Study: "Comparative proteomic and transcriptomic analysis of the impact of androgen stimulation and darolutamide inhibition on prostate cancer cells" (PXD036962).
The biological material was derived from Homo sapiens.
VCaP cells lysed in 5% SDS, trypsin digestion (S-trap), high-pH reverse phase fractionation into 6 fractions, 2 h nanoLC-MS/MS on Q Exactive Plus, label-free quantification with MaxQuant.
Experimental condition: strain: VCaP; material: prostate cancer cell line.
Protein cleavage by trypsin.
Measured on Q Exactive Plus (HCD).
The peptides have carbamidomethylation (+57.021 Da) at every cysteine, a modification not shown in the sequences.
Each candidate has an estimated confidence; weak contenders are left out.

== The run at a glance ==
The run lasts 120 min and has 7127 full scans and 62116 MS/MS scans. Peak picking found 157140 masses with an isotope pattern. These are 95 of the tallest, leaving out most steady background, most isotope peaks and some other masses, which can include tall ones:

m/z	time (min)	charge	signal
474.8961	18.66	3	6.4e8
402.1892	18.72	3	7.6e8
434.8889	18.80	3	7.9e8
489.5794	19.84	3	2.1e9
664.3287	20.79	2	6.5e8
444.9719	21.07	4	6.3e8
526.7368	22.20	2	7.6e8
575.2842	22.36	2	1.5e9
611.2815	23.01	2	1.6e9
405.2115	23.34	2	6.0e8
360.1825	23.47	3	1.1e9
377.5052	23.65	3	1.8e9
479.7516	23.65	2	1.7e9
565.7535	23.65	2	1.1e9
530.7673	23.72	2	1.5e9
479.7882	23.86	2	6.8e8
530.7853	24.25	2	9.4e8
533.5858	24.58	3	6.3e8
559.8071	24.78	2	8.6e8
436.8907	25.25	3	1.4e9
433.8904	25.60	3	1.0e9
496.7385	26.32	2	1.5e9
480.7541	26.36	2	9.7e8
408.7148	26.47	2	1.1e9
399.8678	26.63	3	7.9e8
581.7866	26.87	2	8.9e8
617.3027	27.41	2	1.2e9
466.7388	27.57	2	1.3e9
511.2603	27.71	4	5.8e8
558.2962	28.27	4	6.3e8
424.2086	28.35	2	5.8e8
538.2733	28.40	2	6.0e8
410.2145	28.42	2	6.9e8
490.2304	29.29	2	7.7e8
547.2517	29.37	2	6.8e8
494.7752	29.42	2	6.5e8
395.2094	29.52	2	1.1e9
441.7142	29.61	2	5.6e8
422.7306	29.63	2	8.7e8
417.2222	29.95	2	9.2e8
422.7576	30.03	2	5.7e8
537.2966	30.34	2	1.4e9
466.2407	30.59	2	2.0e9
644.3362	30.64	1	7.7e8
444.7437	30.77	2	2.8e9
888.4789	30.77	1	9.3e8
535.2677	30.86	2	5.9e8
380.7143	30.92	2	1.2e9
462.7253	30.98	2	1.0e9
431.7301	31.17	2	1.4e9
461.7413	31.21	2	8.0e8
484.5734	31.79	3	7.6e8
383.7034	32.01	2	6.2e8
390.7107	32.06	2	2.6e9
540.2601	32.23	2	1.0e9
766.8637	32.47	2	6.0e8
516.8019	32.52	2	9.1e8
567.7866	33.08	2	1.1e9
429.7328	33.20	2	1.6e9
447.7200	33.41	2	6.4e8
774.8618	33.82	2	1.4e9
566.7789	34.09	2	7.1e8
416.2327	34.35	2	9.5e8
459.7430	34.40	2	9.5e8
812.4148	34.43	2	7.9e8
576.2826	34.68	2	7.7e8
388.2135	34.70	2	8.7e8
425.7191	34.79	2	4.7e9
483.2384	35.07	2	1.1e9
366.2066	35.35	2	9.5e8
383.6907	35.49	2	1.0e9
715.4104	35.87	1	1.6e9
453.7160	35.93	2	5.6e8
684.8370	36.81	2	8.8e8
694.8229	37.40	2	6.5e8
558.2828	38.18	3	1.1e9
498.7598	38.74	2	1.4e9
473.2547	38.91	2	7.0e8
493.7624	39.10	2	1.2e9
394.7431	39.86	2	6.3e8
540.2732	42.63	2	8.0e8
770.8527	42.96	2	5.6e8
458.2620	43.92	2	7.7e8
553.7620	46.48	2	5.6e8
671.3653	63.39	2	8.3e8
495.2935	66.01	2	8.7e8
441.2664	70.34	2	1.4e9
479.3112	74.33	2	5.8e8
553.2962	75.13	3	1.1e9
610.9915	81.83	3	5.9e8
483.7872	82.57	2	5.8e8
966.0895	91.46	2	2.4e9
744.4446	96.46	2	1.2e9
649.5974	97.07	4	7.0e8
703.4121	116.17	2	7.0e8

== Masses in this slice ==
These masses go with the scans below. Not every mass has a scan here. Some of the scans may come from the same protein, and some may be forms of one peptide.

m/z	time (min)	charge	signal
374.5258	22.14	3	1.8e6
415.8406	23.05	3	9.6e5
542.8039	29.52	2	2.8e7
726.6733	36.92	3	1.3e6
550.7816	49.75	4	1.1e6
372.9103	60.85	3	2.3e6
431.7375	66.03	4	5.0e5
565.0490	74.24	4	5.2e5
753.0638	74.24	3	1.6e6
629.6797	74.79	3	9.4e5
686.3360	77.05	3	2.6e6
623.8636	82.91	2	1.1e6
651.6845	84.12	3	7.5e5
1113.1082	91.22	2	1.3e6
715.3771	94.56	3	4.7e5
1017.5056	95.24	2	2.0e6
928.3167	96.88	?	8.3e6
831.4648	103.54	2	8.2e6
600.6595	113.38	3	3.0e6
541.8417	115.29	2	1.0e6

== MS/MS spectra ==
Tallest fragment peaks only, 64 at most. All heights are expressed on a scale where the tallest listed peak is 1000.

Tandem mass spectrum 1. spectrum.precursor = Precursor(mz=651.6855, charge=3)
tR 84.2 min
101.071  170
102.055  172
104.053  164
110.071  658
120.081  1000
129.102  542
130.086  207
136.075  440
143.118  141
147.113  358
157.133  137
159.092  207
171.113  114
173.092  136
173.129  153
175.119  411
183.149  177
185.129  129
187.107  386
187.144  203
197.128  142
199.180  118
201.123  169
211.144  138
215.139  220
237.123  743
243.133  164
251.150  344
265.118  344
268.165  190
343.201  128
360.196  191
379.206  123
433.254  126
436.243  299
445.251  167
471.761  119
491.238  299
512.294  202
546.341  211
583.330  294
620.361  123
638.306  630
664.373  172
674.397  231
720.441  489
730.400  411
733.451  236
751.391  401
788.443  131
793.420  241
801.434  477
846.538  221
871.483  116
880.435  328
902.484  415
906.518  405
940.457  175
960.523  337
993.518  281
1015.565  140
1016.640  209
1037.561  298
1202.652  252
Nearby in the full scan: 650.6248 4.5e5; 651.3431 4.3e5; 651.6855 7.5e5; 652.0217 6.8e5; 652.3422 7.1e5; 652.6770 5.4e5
Explained peaks:
- imm Q, 101.07
- imm E, 102.06
- imm M, 104.05
- imm F, 120.08
- imm Y, 136.08
- y1, 175.12
- y3, 360.20
- b3, 433.25
- b7-H2O^2+, 436.24
- b7^2+, 445.25
- b8-H2O^2+, 471.76
- y4, 491.24
- b4, 546.34
- y5, 638.31
- b5, 674.40
- y6, 751.39
- b6, 788.44
- b7-H2O, 871.48
- y7, 880.44
- b8, 960.52
- y8, 993.52
- b10, 1202.65
Call: RYLLQNTALEIFMANR (high)

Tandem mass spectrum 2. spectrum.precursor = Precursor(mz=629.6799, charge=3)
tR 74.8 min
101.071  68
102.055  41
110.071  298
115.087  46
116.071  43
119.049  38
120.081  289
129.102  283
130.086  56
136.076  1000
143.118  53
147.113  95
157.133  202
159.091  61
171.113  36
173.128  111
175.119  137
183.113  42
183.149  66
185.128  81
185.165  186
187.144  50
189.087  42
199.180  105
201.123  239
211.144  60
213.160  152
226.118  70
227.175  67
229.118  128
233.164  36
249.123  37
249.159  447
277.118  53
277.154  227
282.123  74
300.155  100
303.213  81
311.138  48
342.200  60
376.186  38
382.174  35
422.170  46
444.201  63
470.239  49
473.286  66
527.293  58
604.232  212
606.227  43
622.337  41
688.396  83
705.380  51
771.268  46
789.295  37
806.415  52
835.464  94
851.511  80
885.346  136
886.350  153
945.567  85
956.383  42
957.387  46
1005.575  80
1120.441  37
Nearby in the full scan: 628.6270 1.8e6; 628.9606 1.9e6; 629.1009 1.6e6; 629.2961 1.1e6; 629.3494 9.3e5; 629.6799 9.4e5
Explained peaks:
- imm E, 102.06
- imm H, 110.07
- imm F, 120.08
- y1, 175.12
- b2-NH3, 183.11
- b9^2+, 470.24
- y6, 688.40
- y7, 835.46
- y9, 1005.58
Call: KAEVM[Oxidation]LGHGLFSLLAER (fairly high)

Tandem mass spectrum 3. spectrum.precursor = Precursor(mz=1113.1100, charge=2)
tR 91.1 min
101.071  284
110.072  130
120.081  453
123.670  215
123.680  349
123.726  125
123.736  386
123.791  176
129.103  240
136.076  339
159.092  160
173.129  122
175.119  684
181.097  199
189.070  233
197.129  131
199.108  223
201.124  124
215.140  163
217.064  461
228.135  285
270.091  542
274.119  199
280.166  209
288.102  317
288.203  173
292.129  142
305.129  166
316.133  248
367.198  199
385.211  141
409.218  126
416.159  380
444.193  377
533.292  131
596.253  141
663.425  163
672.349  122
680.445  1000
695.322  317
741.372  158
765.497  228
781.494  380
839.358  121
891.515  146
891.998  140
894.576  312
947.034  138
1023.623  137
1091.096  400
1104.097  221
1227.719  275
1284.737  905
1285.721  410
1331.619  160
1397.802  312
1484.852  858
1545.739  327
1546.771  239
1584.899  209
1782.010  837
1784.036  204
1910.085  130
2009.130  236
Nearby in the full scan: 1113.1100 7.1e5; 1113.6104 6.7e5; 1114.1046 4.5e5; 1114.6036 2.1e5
Explained peaks:
- imm Q, 101.07
- imm F, 120.08
- internal-TV-CO, 173.13
- y1, 175.12
- internal-PT-H2O, 181.10
- a2, 189.07
- internal-PV, 197.13
- internal-PT, 199.11
- internal-TV, 201.12
- internal-IT, 215.14
- b2, 217.06
- internal-VQ, 228.14
- y2, 288.20
- b3, 316.13
- internal-PTVS, 385.21
- b4, 444.19
- y6-NH3, 663.43
- y6, 680.45
- b7, 741.37
- y7, 781.49
- y17^2+, 891.52
- y8, 894.58
- y18-NH3^2+, 947.03
- y9, 1023.62
- precursor-H2O^2+, 1104.10
- y11, 1227.72
- y12, 1284.74
- b13, 1331.62
- y13, 1397.80
- y14, 1484.85
- b15, 1545.74
- y17, 1782.01
- y18, 1910.09
- y19, 2009.13
Call: M[Oxidation]S[Dehydrated]VQPTVSLGGFEITPPVVLR (fairly high)

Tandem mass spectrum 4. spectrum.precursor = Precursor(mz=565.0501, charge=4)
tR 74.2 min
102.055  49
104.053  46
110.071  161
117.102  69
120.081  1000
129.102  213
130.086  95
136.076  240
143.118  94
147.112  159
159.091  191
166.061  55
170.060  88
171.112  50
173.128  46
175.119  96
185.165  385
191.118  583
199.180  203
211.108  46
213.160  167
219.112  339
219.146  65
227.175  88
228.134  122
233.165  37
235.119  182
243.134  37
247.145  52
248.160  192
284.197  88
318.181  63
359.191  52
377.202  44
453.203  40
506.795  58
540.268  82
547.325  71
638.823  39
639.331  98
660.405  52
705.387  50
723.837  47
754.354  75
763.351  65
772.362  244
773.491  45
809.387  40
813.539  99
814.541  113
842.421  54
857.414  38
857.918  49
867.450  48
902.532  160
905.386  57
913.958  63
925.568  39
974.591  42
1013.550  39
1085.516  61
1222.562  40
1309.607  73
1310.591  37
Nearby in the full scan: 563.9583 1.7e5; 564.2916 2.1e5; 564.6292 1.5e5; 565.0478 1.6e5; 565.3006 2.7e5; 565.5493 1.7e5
Explained peaks:
- imm E, 102.06
- imm M, 104.05
- imm H, 110.07
- imm F, 120.08
- y1-H2O, 129.10
- y1-NH3, 130.09
- imm Y, 136.08
- internal-LG-CO, 143.12
- y1, 147.11
- internal-LG, 171.11
- internal-VI-CO, 185.17
- a2, 191.12
- internal-IL-CO, 199.18
- internal-VI, 213.16
- b2, 219.11
- internal-IL, 227.18
- internal-PH, 235.12
- internal-FV, 247.15
- y2, 248.16
- internal-ILG, 284.20
- b3, 318.18
- y3-H2O, 359.19
- y3, 377.20
- y4, 540.27
- y5, 639.33
- y12^2+, 723.84
- y6, 754.35
- y13-H2O^2+, 763.35
- y13^2+, 772.36
- y15^2+, 857.41
- y15^2+ isotope, 857.92
- y7, 867.45
- y16^2+, 913.96
- y9, 1085.52
- y11, 1309.61
Call: AFVILGIPHSHSMLDVYETK (high)

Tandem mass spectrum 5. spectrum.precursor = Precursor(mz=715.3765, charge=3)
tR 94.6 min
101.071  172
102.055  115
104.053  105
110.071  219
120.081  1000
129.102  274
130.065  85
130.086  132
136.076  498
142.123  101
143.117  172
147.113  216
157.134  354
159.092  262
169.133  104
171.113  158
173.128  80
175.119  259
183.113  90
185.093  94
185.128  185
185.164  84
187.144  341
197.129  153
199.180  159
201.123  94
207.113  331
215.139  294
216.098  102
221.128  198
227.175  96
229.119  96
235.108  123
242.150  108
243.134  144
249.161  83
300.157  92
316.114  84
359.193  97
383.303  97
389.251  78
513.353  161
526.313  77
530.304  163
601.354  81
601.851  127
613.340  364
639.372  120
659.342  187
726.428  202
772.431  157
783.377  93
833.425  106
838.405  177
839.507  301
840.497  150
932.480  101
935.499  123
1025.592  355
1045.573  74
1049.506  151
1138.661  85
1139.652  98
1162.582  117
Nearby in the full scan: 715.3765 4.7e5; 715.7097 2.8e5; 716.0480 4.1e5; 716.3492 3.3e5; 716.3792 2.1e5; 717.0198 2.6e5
Explained peaks:
- imm Q, 101.07
- imm E, 102.06
- imm H, 110.07
- imm F, 120.08
- imm W, 159.09
- y1, 175.12
- a2, 187.14
- b2-H2O, 197.13
- b2, 215.14
- internal-DEA, 316.11
- y3, 389.25
- y4, 526.31
- y5, 613.34
- y6, 726.43
- y7, 839.51
- y8, 1025.59
- y9, 1138.66
Call: LTFNSQDEALWLISHLTR (high)

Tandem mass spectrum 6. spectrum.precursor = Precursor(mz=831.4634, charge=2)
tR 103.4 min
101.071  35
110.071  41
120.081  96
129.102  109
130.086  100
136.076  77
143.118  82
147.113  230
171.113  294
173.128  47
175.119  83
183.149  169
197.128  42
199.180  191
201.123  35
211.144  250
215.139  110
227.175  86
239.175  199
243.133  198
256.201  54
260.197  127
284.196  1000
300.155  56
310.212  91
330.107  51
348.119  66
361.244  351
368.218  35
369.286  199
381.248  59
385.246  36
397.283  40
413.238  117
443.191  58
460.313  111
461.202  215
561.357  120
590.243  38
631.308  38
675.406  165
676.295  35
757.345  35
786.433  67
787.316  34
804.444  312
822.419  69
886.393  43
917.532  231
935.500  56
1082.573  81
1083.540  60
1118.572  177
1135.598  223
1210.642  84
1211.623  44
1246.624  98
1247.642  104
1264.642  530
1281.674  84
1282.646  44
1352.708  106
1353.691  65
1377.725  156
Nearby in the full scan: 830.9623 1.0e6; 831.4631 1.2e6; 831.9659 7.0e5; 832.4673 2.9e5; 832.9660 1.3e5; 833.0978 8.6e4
Explained peaks:
- imm Q, 101.07
- imm F, 120.08
- imm Y, 136.08
- y1, 175.12
- a2, 183.15
- b2, 211.14
- internal-LVA, 284.20
- b3, 310.21
- b4, 381.25
- y6, 822.42
- y7, 935.50
- y8, 1082.57
- y9, 1210.64
- y10-NH3, 1264.64
- y10, 1281.67
- y11, 1352.71
Call: PLVAAQFLWNALYR (high)

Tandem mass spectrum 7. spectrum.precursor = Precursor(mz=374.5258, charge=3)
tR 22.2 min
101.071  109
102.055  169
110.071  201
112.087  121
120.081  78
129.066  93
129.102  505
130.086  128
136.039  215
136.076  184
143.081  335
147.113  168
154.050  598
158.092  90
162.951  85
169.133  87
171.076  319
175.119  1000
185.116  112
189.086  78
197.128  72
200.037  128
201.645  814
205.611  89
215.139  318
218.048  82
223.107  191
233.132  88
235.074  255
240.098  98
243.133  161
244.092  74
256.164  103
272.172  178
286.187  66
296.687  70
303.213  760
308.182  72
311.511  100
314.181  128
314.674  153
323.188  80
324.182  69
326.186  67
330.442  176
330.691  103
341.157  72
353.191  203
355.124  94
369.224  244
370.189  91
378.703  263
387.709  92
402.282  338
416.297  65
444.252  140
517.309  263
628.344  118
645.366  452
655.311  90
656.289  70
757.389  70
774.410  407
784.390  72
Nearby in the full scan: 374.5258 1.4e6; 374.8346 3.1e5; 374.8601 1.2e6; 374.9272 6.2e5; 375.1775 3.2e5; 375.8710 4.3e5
Explained peaks:
- imm Q, 101.07
- imm E, 102.06
- imm R-NH3, 112.09
- y1-NH3, 158.09
- b2-CH4SO, 171.08
- y1, 175.12
- y3^2+, 201.65
- internal-IE-CO, 215.14
- b2, 235.07
- internal-IE, 243.13
- internal-QD, 244.09
- y2-NH3, 286.19
- y2, 303.21
- y5-H2O^2+, 314.18
- y5-NH3^2+, 314.67
- y5^2+, 323.19
- precursor-CH4SO^3+, 353.19
- y6-H2O^2+, 378.70
- y6^2+, 387.71
- y3, 402.28
- y7^2+, 444.25
- y4, 517.31
- y5-NH3, 628.34
- y5, 645.37
- b6-CH4SO, 656.29
- y6-NH3, 757.39
- y6, 774.41
Call: SM[Oxidation]IEQDVKR (high)

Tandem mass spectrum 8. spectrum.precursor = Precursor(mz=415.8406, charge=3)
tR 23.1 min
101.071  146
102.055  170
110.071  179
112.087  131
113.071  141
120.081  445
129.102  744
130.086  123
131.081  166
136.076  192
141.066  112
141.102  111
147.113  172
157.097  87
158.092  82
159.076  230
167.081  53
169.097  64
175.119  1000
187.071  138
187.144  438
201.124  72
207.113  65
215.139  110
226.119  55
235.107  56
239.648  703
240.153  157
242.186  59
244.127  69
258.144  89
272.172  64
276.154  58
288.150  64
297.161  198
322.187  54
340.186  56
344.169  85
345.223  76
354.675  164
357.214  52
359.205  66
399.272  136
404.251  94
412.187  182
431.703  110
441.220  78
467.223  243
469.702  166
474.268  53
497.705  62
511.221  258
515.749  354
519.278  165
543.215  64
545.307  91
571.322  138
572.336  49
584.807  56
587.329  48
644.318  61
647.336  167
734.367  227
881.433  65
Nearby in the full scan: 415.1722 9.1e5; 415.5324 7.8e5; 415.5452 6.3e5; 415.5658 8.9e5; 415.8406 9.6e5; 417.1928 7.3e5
Explained peaks:
- imm R-NH3, 112.09
- imm F, 120.08
- a2, 131.08
- b2-H2O, 141.07
- y1-NH3, 158.09
- b2, 159.08
- y1, 175.12
- y3^2+, 239.65
- y4^2+, 297.16
- y5^2+, 354.68
- y6^2+, 412.19
- y7^2+, 469.70
- y8-CH4SO^2+, 511.22
- y8^2+, 543.22
Call: GTM[Oxidation]DDDDFRR selected as M+2 (high)

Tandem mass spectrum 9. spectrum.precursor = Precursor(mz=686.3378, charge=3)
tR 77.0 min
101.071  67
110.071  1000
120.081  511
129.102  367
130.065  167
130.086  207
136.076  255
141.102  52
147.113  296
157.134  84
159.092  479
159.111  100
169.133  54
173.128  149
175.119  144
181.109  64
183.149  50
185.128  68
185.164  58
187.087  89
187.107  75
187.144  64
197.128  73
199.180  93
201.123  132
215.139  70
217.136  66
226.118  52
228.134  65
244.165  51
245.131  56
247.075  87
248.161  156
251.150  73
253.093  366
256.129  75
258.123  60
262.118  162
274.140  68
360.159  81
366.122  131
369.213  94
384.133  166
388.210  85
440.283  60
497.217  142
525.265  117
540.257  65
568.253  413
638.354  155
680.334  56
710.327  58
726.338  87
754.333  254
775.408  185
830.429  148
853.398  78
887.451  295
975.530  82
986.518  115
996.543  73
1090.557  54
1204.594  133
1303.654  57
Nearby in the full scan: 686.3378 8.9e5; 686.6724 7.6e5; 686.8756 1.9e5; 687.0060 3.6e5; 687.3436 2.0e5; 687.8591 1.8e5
Explained peaks:
- imm H, 110.07
- y1-H2O, 129.10
- y1-NH3, 130.09
- imm Y, 136.08
- y1, 147.11
- internal-LA-CO, 157.13
- imm W, 159.09
- internal-SL-CO, 173.13
- internal-LA, 185.13
- internal-SL, 201.12
- internal-ML-CO, 217.14
- internal-LN, 228.13
- internal-ML, 245.13
- internal-DM, 247.08
- y2, 248.16
- internal-LH, 251.15
- b2, 253.09
- internal-AW, 258.12
- internal-DML, 360.16
- b3-H2O, 366.12
- b3, 384.13
- y6^2+, 388.21
- b4, 497.22
- y4, 525.27
- a5, 540.26
- b5, 568.25
- y5, 638.35
- precursor-H2O^3+, 680.33
- b12^2+, 710.33
- a6, 726.34
- b6, 754.33
- y6, 775.41
- b7, 853.40
- y8, 975.53
- y9, 1090.56
- y10, 1204.59
- y11, 1303.65
Call: HDMLAWVNDSLHLNYTK (high)

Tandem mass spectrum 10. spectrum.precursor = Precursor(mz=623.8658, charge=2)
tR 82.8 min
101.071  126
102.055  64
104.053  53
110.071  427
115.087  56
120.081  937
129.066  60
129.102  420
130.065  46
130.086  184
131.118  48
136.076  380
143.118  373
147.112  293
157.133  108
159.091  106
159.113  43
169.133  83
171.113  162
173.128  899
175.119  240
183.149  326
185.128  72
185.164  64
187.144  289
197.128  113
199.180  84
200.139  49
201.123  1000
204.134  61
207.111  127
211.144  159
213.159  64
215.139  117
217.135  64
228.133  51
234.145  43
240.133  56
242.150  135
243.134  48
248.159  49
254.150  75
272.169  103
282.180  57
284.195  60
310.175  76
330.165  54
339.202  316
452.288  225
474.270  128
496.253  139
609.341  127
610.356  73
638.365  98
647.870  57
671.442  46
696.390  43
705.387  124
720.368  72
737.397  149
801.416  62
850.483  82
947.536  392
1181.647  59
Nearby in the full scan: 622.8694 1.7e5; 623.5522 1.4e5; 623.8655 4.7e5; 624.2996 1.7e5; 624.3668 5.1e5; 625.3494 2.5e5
Explained peaks:
- imm Q, 101.07
- y1-H2O, 129.10
- y1-NH3, 130.09
- imm Y, 136.08
- y1, 147.11
- imm W, 159.09
- a2, 173.13
- b2, 201.12
- b3-H2O, 282.18
- y2, 310.18
- internal-PIQ, 339.20
- internal-PIQL, 452.29
- y7^2+, 474.27
- y3, 496.25
- y4, 609.34
- internal-PIQLW, 638.37
- y5-NH3, 720.37
- y5, 737.40
- y6, 850.48
- y7, 947.54
Call: SLVPIQLWYK (high)

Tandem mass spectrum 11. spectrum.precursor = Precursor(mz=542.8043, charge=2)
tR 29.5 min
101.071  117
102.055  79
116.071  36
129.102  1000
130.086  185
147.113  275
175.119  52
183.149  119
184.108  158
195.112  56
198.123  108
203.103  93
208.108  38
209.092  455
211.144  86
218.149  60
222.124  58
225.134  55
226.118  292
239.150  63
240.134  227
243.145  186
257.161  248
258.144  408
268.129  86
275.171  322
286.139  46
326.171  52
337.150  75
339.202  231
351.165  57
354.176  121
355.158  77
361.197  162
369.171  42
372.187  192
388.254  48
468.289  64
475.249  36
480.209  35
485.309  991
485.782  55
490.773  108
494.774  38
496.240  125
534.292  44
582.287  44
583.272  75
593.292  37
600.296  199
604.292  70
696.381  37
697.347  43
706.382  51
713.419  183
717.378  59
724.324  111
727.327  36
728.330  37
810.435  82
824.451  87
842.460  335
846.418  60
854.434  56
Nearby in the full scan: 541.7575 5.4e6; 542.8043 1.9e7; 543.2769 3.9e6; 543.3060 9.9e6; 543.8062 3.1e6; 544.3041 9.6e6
Explained peaks: none made
Call: no reliable match

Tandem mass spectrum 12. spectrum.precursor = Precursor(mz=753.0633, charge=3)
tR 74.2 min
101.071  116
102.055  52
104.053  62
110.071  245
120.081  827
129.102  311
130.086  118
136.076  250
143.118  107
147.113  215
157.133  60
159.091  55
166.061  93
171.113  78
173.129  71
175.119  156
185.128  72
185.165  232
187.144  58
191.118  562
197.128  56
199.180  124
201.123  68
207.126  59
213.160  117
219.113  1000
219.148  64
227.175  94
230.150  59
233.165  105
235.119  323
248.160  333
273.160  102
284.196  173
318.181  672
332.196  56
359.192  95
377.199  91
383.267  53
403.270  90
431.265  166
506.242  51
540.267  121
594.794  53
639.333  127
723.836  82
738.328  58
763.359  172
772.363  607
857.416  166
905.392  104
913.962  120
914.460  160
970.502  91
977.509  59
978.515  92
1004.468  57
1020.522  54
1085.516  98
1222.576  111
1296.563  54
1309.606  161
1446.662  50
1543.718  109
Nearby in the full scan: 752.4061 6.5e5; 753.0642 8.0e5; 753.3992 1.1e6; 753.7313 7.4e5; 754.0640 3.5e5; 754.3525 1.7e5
The same neutral mass as scan 4, at another charge and at about the same time. The peaks in common include scan 4's y4, y5, y9, y11, y12^2+, y13^2+, y15^2+ and y16^2+.
Explained peaks:
- imm E, 102.06
- imm M, 104.05
- imm H, 110.07
- imm F, 120.08
- y1-H2O, 129.10
- y1-NH3, 130.09
- imm Y, 136.08
- internal-LG-CO, 143.12
- y1, 147.11
- internal-LG, 171.11
- internal-VI-CO, 185.17
- a2, 191.12
- internal-IL-CO, 199.18
- internal-VI, 213.16
- b2, 219.11
- internal-IL, 227.18
- y2-H2O, 230.15
- internal-PH, 235.12
- y2, 248.16
- internal-ILG, 284.20
- b3, 318.18
- y3-H2O, 359.19
- y3, 377.20
- internal-VILG, 383.27
- a4, 403.27
- b4, 431.27
- y4, 540.27
- y5, 639.33
- y12^2+, 723.84
- y13-H2O^2+, 763.36
- y13^2+, 772.36
- y15^2+, 857.42
- y16^2+, 913.96
- y16^2+ isotope, 914.46
- y17^2+, 970.50
- y9, 1085.52
- y10, 1222.58
- y11, 1309.61
- y12, 1446.66
- y13, 1543.72
Call: AFVILGIPHSHSMLDVYETK (high)

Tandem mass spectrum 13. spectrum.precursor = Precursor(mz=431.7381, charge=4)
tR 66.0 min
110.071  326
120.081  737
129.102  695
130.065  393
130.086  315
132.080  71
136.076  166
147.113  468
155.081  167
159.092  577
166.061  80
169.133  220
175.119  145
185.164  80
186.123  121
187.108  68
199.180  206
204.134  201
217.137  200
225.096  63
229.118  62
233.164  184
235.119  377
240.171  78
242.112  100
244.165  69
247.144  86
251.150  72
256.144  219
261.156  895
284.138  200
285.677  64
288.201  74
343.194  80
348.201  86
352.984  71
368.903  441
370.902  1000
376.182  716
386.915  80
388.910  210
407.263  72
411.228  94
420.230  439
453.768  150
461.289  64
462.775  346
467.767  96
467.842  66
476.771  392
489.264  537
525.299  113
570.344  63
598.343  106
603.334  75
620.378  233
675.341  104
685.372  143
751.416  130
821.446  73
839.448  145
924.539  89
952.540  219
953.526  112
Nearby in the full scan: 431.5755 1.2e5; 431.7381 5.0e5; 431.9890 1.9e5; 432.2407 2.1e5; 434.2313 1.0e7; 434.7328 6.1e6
Explained peaks:
- imm H, 110.07
- y1-H2O, 129.10
- y1-NH3, 130.09
- y1, 147.11
- internal-PG, 155.08
- imm W, 159.09
- y2-H2O, 186.12
- y2-NH3, 187.11
- y2, 204.13
- internal-HS, 225.10
- internal-LD, 229.12
- b2, 235.12
- internal-SPG, 242.11
- internal-HL, 251.15
- internal-PW-CO, 256.14
- y3, 261.16
- internal-PW, 284.14
- b6^2+, 343.19
- b3, 348.20
- y4, 376.18
- b8-H2O^2+, 411.23
- b8^2+, 420.23
- b4, 461.29
- b9-H2O^2+, 467.77
- b9^2+, 476.77
- y5, 489.26
- b10^2+, 525.30
- b5, 598.34
- y6, 675.34
- b6, 685.37
- b8-H2O, 821.45
- b8, 839.45
- a9, 924.54
- b9, 952.54
Call: PHLLHSPGLPWLDGGK (high)

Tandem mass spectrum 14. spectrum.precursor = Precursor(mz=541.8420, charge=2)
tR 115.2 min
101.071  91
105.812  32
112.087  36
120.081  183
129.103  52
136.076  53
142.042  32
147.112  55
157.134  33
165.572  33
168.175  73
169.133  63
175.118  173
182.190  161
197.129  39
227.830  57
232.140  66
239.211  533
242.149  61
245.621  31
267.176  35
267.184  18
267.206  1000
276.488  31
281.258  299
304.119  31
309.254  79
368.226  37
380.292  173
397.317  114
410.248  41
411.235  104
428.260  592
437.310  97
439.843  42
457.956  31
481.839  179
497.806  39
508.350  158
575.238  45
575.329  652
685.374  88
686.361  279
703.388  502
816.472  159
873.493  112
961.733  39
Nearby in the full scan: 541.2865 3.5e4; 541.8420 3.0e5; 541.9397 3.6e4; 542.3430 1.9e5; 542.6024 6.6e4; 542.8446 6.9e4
Explained peaks: none made
Call: unknown

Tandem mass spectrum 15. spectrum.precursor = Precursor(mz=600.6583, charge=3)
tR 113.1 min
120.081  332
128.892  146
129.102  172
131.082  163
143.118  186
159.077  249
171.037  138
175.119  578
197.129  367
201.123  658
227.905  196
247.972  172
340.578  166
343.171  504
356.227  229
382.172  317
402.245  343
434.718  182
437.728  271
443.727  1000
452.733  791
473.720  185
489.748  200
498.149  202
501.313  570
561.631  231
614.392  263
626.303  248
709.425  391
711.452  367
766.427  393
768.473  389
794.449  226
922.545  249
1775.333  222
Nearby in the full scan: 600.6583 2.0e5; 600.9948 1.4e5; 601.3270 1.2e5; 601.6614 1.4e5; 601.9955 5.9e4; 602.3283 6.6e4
Explained peaks: none made
Call: not identified

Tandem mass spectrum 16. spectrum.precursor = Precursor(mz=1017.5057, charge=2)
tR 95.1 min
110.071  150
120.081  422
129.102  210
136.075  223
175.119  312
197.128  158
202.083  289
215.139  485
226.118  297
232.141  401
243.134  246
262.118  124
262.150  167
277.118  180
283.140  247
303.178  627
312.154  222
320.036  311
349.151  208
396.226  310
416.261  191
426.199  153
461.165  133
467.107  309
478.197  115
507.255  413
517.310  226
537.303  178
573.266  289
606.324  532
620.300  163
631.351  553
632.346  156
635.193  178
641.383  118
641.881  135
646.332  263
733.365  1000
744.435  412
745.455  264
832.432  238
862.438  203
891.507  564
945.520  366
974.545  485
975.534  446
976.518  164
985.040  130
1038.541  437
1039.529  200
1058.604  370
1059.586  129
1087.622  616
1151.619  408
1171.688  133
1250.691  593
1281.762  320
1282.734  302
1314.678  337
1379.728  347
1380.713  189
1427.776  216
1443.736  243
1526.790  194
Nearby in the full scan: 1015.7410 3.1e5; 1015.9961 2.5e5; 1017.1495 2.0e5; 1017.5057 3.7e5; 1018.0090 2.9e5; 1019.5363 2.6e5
Explained peaks:
- imm F, 120.08
- imm Y, 136.08
- y1, 175.12
- a2, 215.14
- y2, 232.14
- b2, 243.13
- y3, 303.18
- b3-H2O, 312.15
- internal-SNF, 349.15
- y4, 416.26
- b4-H2O, 426.20
- internal-SNFE, 478.20
- y5, 517.31
- b5-H2O, 573.27
- y6, 631.35
- y7, 744.44
- y8, 891.51
- y9-CH4SO, 974.55
- y9, 1038.54
- y10-CH4SO, 1087.62
- y10, 1151.62
- y11-CH4SO, 1250.69
- y11, 1314.68
- y12-CH4SO, 1379.73
- y12, 1443.74
Call: EISNFEYLM[Oxidation]FLNTIAGR (high)

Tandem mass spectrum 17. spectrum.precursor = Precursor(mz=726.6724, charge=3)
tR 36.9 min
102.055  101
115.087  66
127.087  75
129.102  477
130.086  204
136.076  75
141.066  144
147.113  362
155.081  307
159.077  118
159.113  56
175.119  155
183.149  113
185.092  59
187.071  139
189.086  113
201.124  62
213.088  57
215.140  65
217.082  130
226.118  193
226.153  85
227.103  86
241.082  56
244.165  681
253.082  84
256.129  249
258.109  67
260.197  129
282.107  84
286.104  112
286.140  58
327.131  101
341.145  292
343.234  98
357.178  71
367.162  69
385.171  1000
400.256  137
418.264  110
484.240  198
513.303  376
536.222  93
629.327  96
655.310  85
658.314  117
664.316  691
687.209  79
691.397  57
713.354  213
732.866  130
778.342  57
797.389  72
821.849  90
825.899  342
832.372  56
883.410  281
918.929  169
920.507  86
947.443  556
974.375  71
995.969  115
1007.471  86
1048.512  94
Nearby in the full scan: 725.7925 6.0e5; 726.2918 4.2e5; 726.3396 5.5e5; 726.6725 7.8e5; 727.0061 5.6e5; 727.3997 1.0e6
Explained peaks:
- imm E, 102.06
- y1-H2O, 129.10
- y1-NH3, 130.09
- y1, 147.11
- a2, 159.08
- b2, 187.07
- y4-NH3^2+, 201.12
- internal-PGA, 226.12
- a3, 256.13
- internal-GEA, 258.11
- y2, 260.20
- b4, 341.15
- y4-H2O, 400.26
- y4, 418.26
- y21^3+, 664.32
- y7, 691.40
- y15^2+, 732.87
- y16^2+, 797.39
- y17^2+, 825.90
- y18^2+, 883.41
- y19^2+, 918.93
- y10, 920.51
- y20^2+, 947.44
- y21^2+, 995.97
Call: ADPGADGEASRDDGATSSVSALK selected as M+1 (high)

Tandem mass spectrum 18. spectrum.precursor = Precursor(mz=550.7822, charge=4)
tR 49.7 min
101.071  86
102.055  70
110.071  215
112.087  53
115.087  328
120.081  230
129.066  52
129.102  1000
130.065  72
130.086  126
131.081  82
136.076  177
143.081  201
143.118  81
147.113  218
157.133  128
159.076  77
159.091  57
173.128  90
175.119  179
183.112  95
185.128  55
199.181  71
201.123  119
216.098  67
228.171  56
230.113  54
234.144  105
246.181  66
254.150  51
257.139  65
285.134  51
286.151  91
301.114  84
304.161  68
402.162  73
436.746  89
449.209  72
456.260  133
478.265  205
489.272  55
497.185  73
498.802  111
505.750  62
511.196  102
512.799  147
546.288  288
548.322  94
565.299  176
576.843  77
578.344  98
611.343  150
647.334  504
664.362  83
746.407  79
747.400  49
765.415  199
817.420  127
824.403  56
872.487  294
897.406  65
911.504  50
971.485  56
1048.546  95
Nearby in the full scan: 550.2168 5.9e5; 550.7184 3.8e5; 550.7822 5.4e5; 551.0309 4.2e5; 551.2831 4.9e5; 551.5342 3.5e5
Explained peaks:
- imm H, 110.07
- a2, 115.09
- imm F, 120.08
- y1-H2O, 129.10
- y1-NH3, 130.09
- b2, 143.08
- y1, 147.11
- imm W, 159.09
- a3, 228.17
- internal-SAA, 230.11
- y2, 234.14
- y4, 478.27
- y5, 565.30
- y6-NH3, 647.33
- y6, 664.36
- y7-H2O, 747.40
- y7, 765.42
- y9, 1048.55
Call: AALSAAAAHHHNPWTVSPFSK (fairly high)
Likely co-fragmented peptide: KAGIAHLYGIAGSTNVTGDQVK [z=4] - y2 246.18, y5 546.29, b6 578.34, y7 746.41, b9 911.50

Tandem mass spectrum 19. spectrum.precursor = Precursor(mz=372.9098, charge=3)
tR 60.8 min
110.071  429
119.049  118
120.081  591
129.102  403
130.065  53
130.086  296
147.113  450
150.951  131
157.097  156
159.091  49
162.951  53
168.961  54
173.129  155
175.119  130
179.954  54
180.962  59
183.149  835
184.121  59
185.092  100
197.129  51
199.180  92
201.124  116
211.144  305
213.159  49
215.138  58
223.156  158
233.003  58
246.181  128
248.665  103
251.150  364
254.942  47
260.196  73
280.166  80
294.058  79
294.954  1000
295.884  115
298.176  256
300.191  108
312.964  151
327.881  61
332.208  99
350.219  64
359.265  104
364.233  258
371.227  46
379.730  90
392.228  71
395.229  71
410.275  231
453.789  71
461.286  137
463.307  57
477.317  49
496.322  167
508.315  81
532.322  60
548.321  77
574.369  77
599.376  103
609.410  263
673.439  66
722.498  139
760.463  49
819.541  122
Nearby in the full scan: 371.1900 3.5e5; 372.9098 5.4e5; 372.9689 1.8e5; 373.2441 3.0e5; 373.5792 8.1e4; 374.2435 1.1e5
Explained peaks:
- imm H, 110.07
- y1-H2O, 129.10
- y1-NH3, 130.09
- y1, 147.11
- internal-SP-CO, 157.10
- internal-LS-CO, 173.13
- a2, 183.15
- internal-SP, 185.09
- internal-LS, 201.12
- b2, 211.14
- internal-IV, 213.16
- internal-LH-CO, 223.16
- y2, 246.18
- y4^2+, 248.67
- internal-LH, 251.15
- b3-H2O, 280.17
- b3, 298.18
- internal-HIV, 350.22
- y3, 359.27
- internal-ILH, 364.23
- b7^2+, 379.73
- b4, 395.23
- y7^2+, 410.28
- y8^2+, 453.79
- internal-PILH, 461.29
- internal-ILHI, 477.32
- y4, 496.32
- b5, 508.32
- internal-PILHI, 574.37
- y5, 609.41
- internal-PILHIV, 673.44
- y6, 722.50
- y7, 819.54
Call: PLSPILHIVK (high)

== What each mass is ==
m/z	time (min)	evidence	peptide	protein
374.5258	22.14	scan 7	SM[Oxidation]IEQDVKR	TBC1D5
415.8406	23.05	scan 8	GTM[Oxidation]DDDDFRR selected as M+2	TUT7
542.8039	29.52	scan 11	unassigned	-
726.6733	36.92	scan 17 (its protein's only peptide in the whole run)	ADPGADGEASRDDGATSSVSALK selected as M+1	POLE (rests on one peptide)
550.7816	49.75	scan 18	AALSAAAAHHHNPWTVSPFSK	GATA2
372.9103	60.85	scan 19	PLSPILHIVK	SEC24B
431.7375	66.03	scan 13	PHLLHSPGLPWLDGGK	GATA2
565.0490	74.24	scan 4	AFVILGIPHSHSMLDVYETK	FASTKD5
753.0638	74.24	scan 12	AFVILGIPHSHSMLDVYETK	FASTKD5
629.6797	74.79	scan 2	KAEVM[Oxidation]LGHGLFSLLAER	LRBA
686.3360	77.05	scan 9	HDMLAWVNDSLHLNYTK	MAPRE3
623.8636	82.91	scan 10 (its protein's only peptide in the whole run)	SLVPIQLWYK	RNFT2 (rests on one peptide)
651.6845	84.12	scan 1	RYLLQNTALEIFMANR	LRBA
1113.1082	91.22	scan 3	M[Oxidation]S[Dehydrated]VQPTVSLGGFEITPPVVLR	NPM1
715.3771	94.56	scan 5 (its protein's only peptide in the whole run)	LTFNSQDEALWLISHLTR	KIF16B (rests on one peptide)
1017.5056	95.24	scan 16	EISNFEYLM[Oxidation]FLNTIAGR	LRBA (or a close relative)
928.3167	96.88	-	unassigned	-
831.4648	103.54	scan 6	PLVAAQFLWNALYR	SMYD5
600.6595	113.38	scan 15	unassigned	-
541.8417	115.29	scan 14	unassigned	-

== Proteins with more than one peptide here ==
- Scans 1, 2 and 16: 3 peptides of Lipopolysaccharide-responsive and beige-like anchor protein (LRBA, P50851). These scans cover residues 755-771, 2145-2160 and 2219-2235 of its 2863 residues. 1 of the peptides could also come from a close relative.
- Scans 13 and 18: 2 peptides of Endothelial transcription factor GATA-2 (GATA2, P23769). These scans cover residues 87-123 of its 480 residues.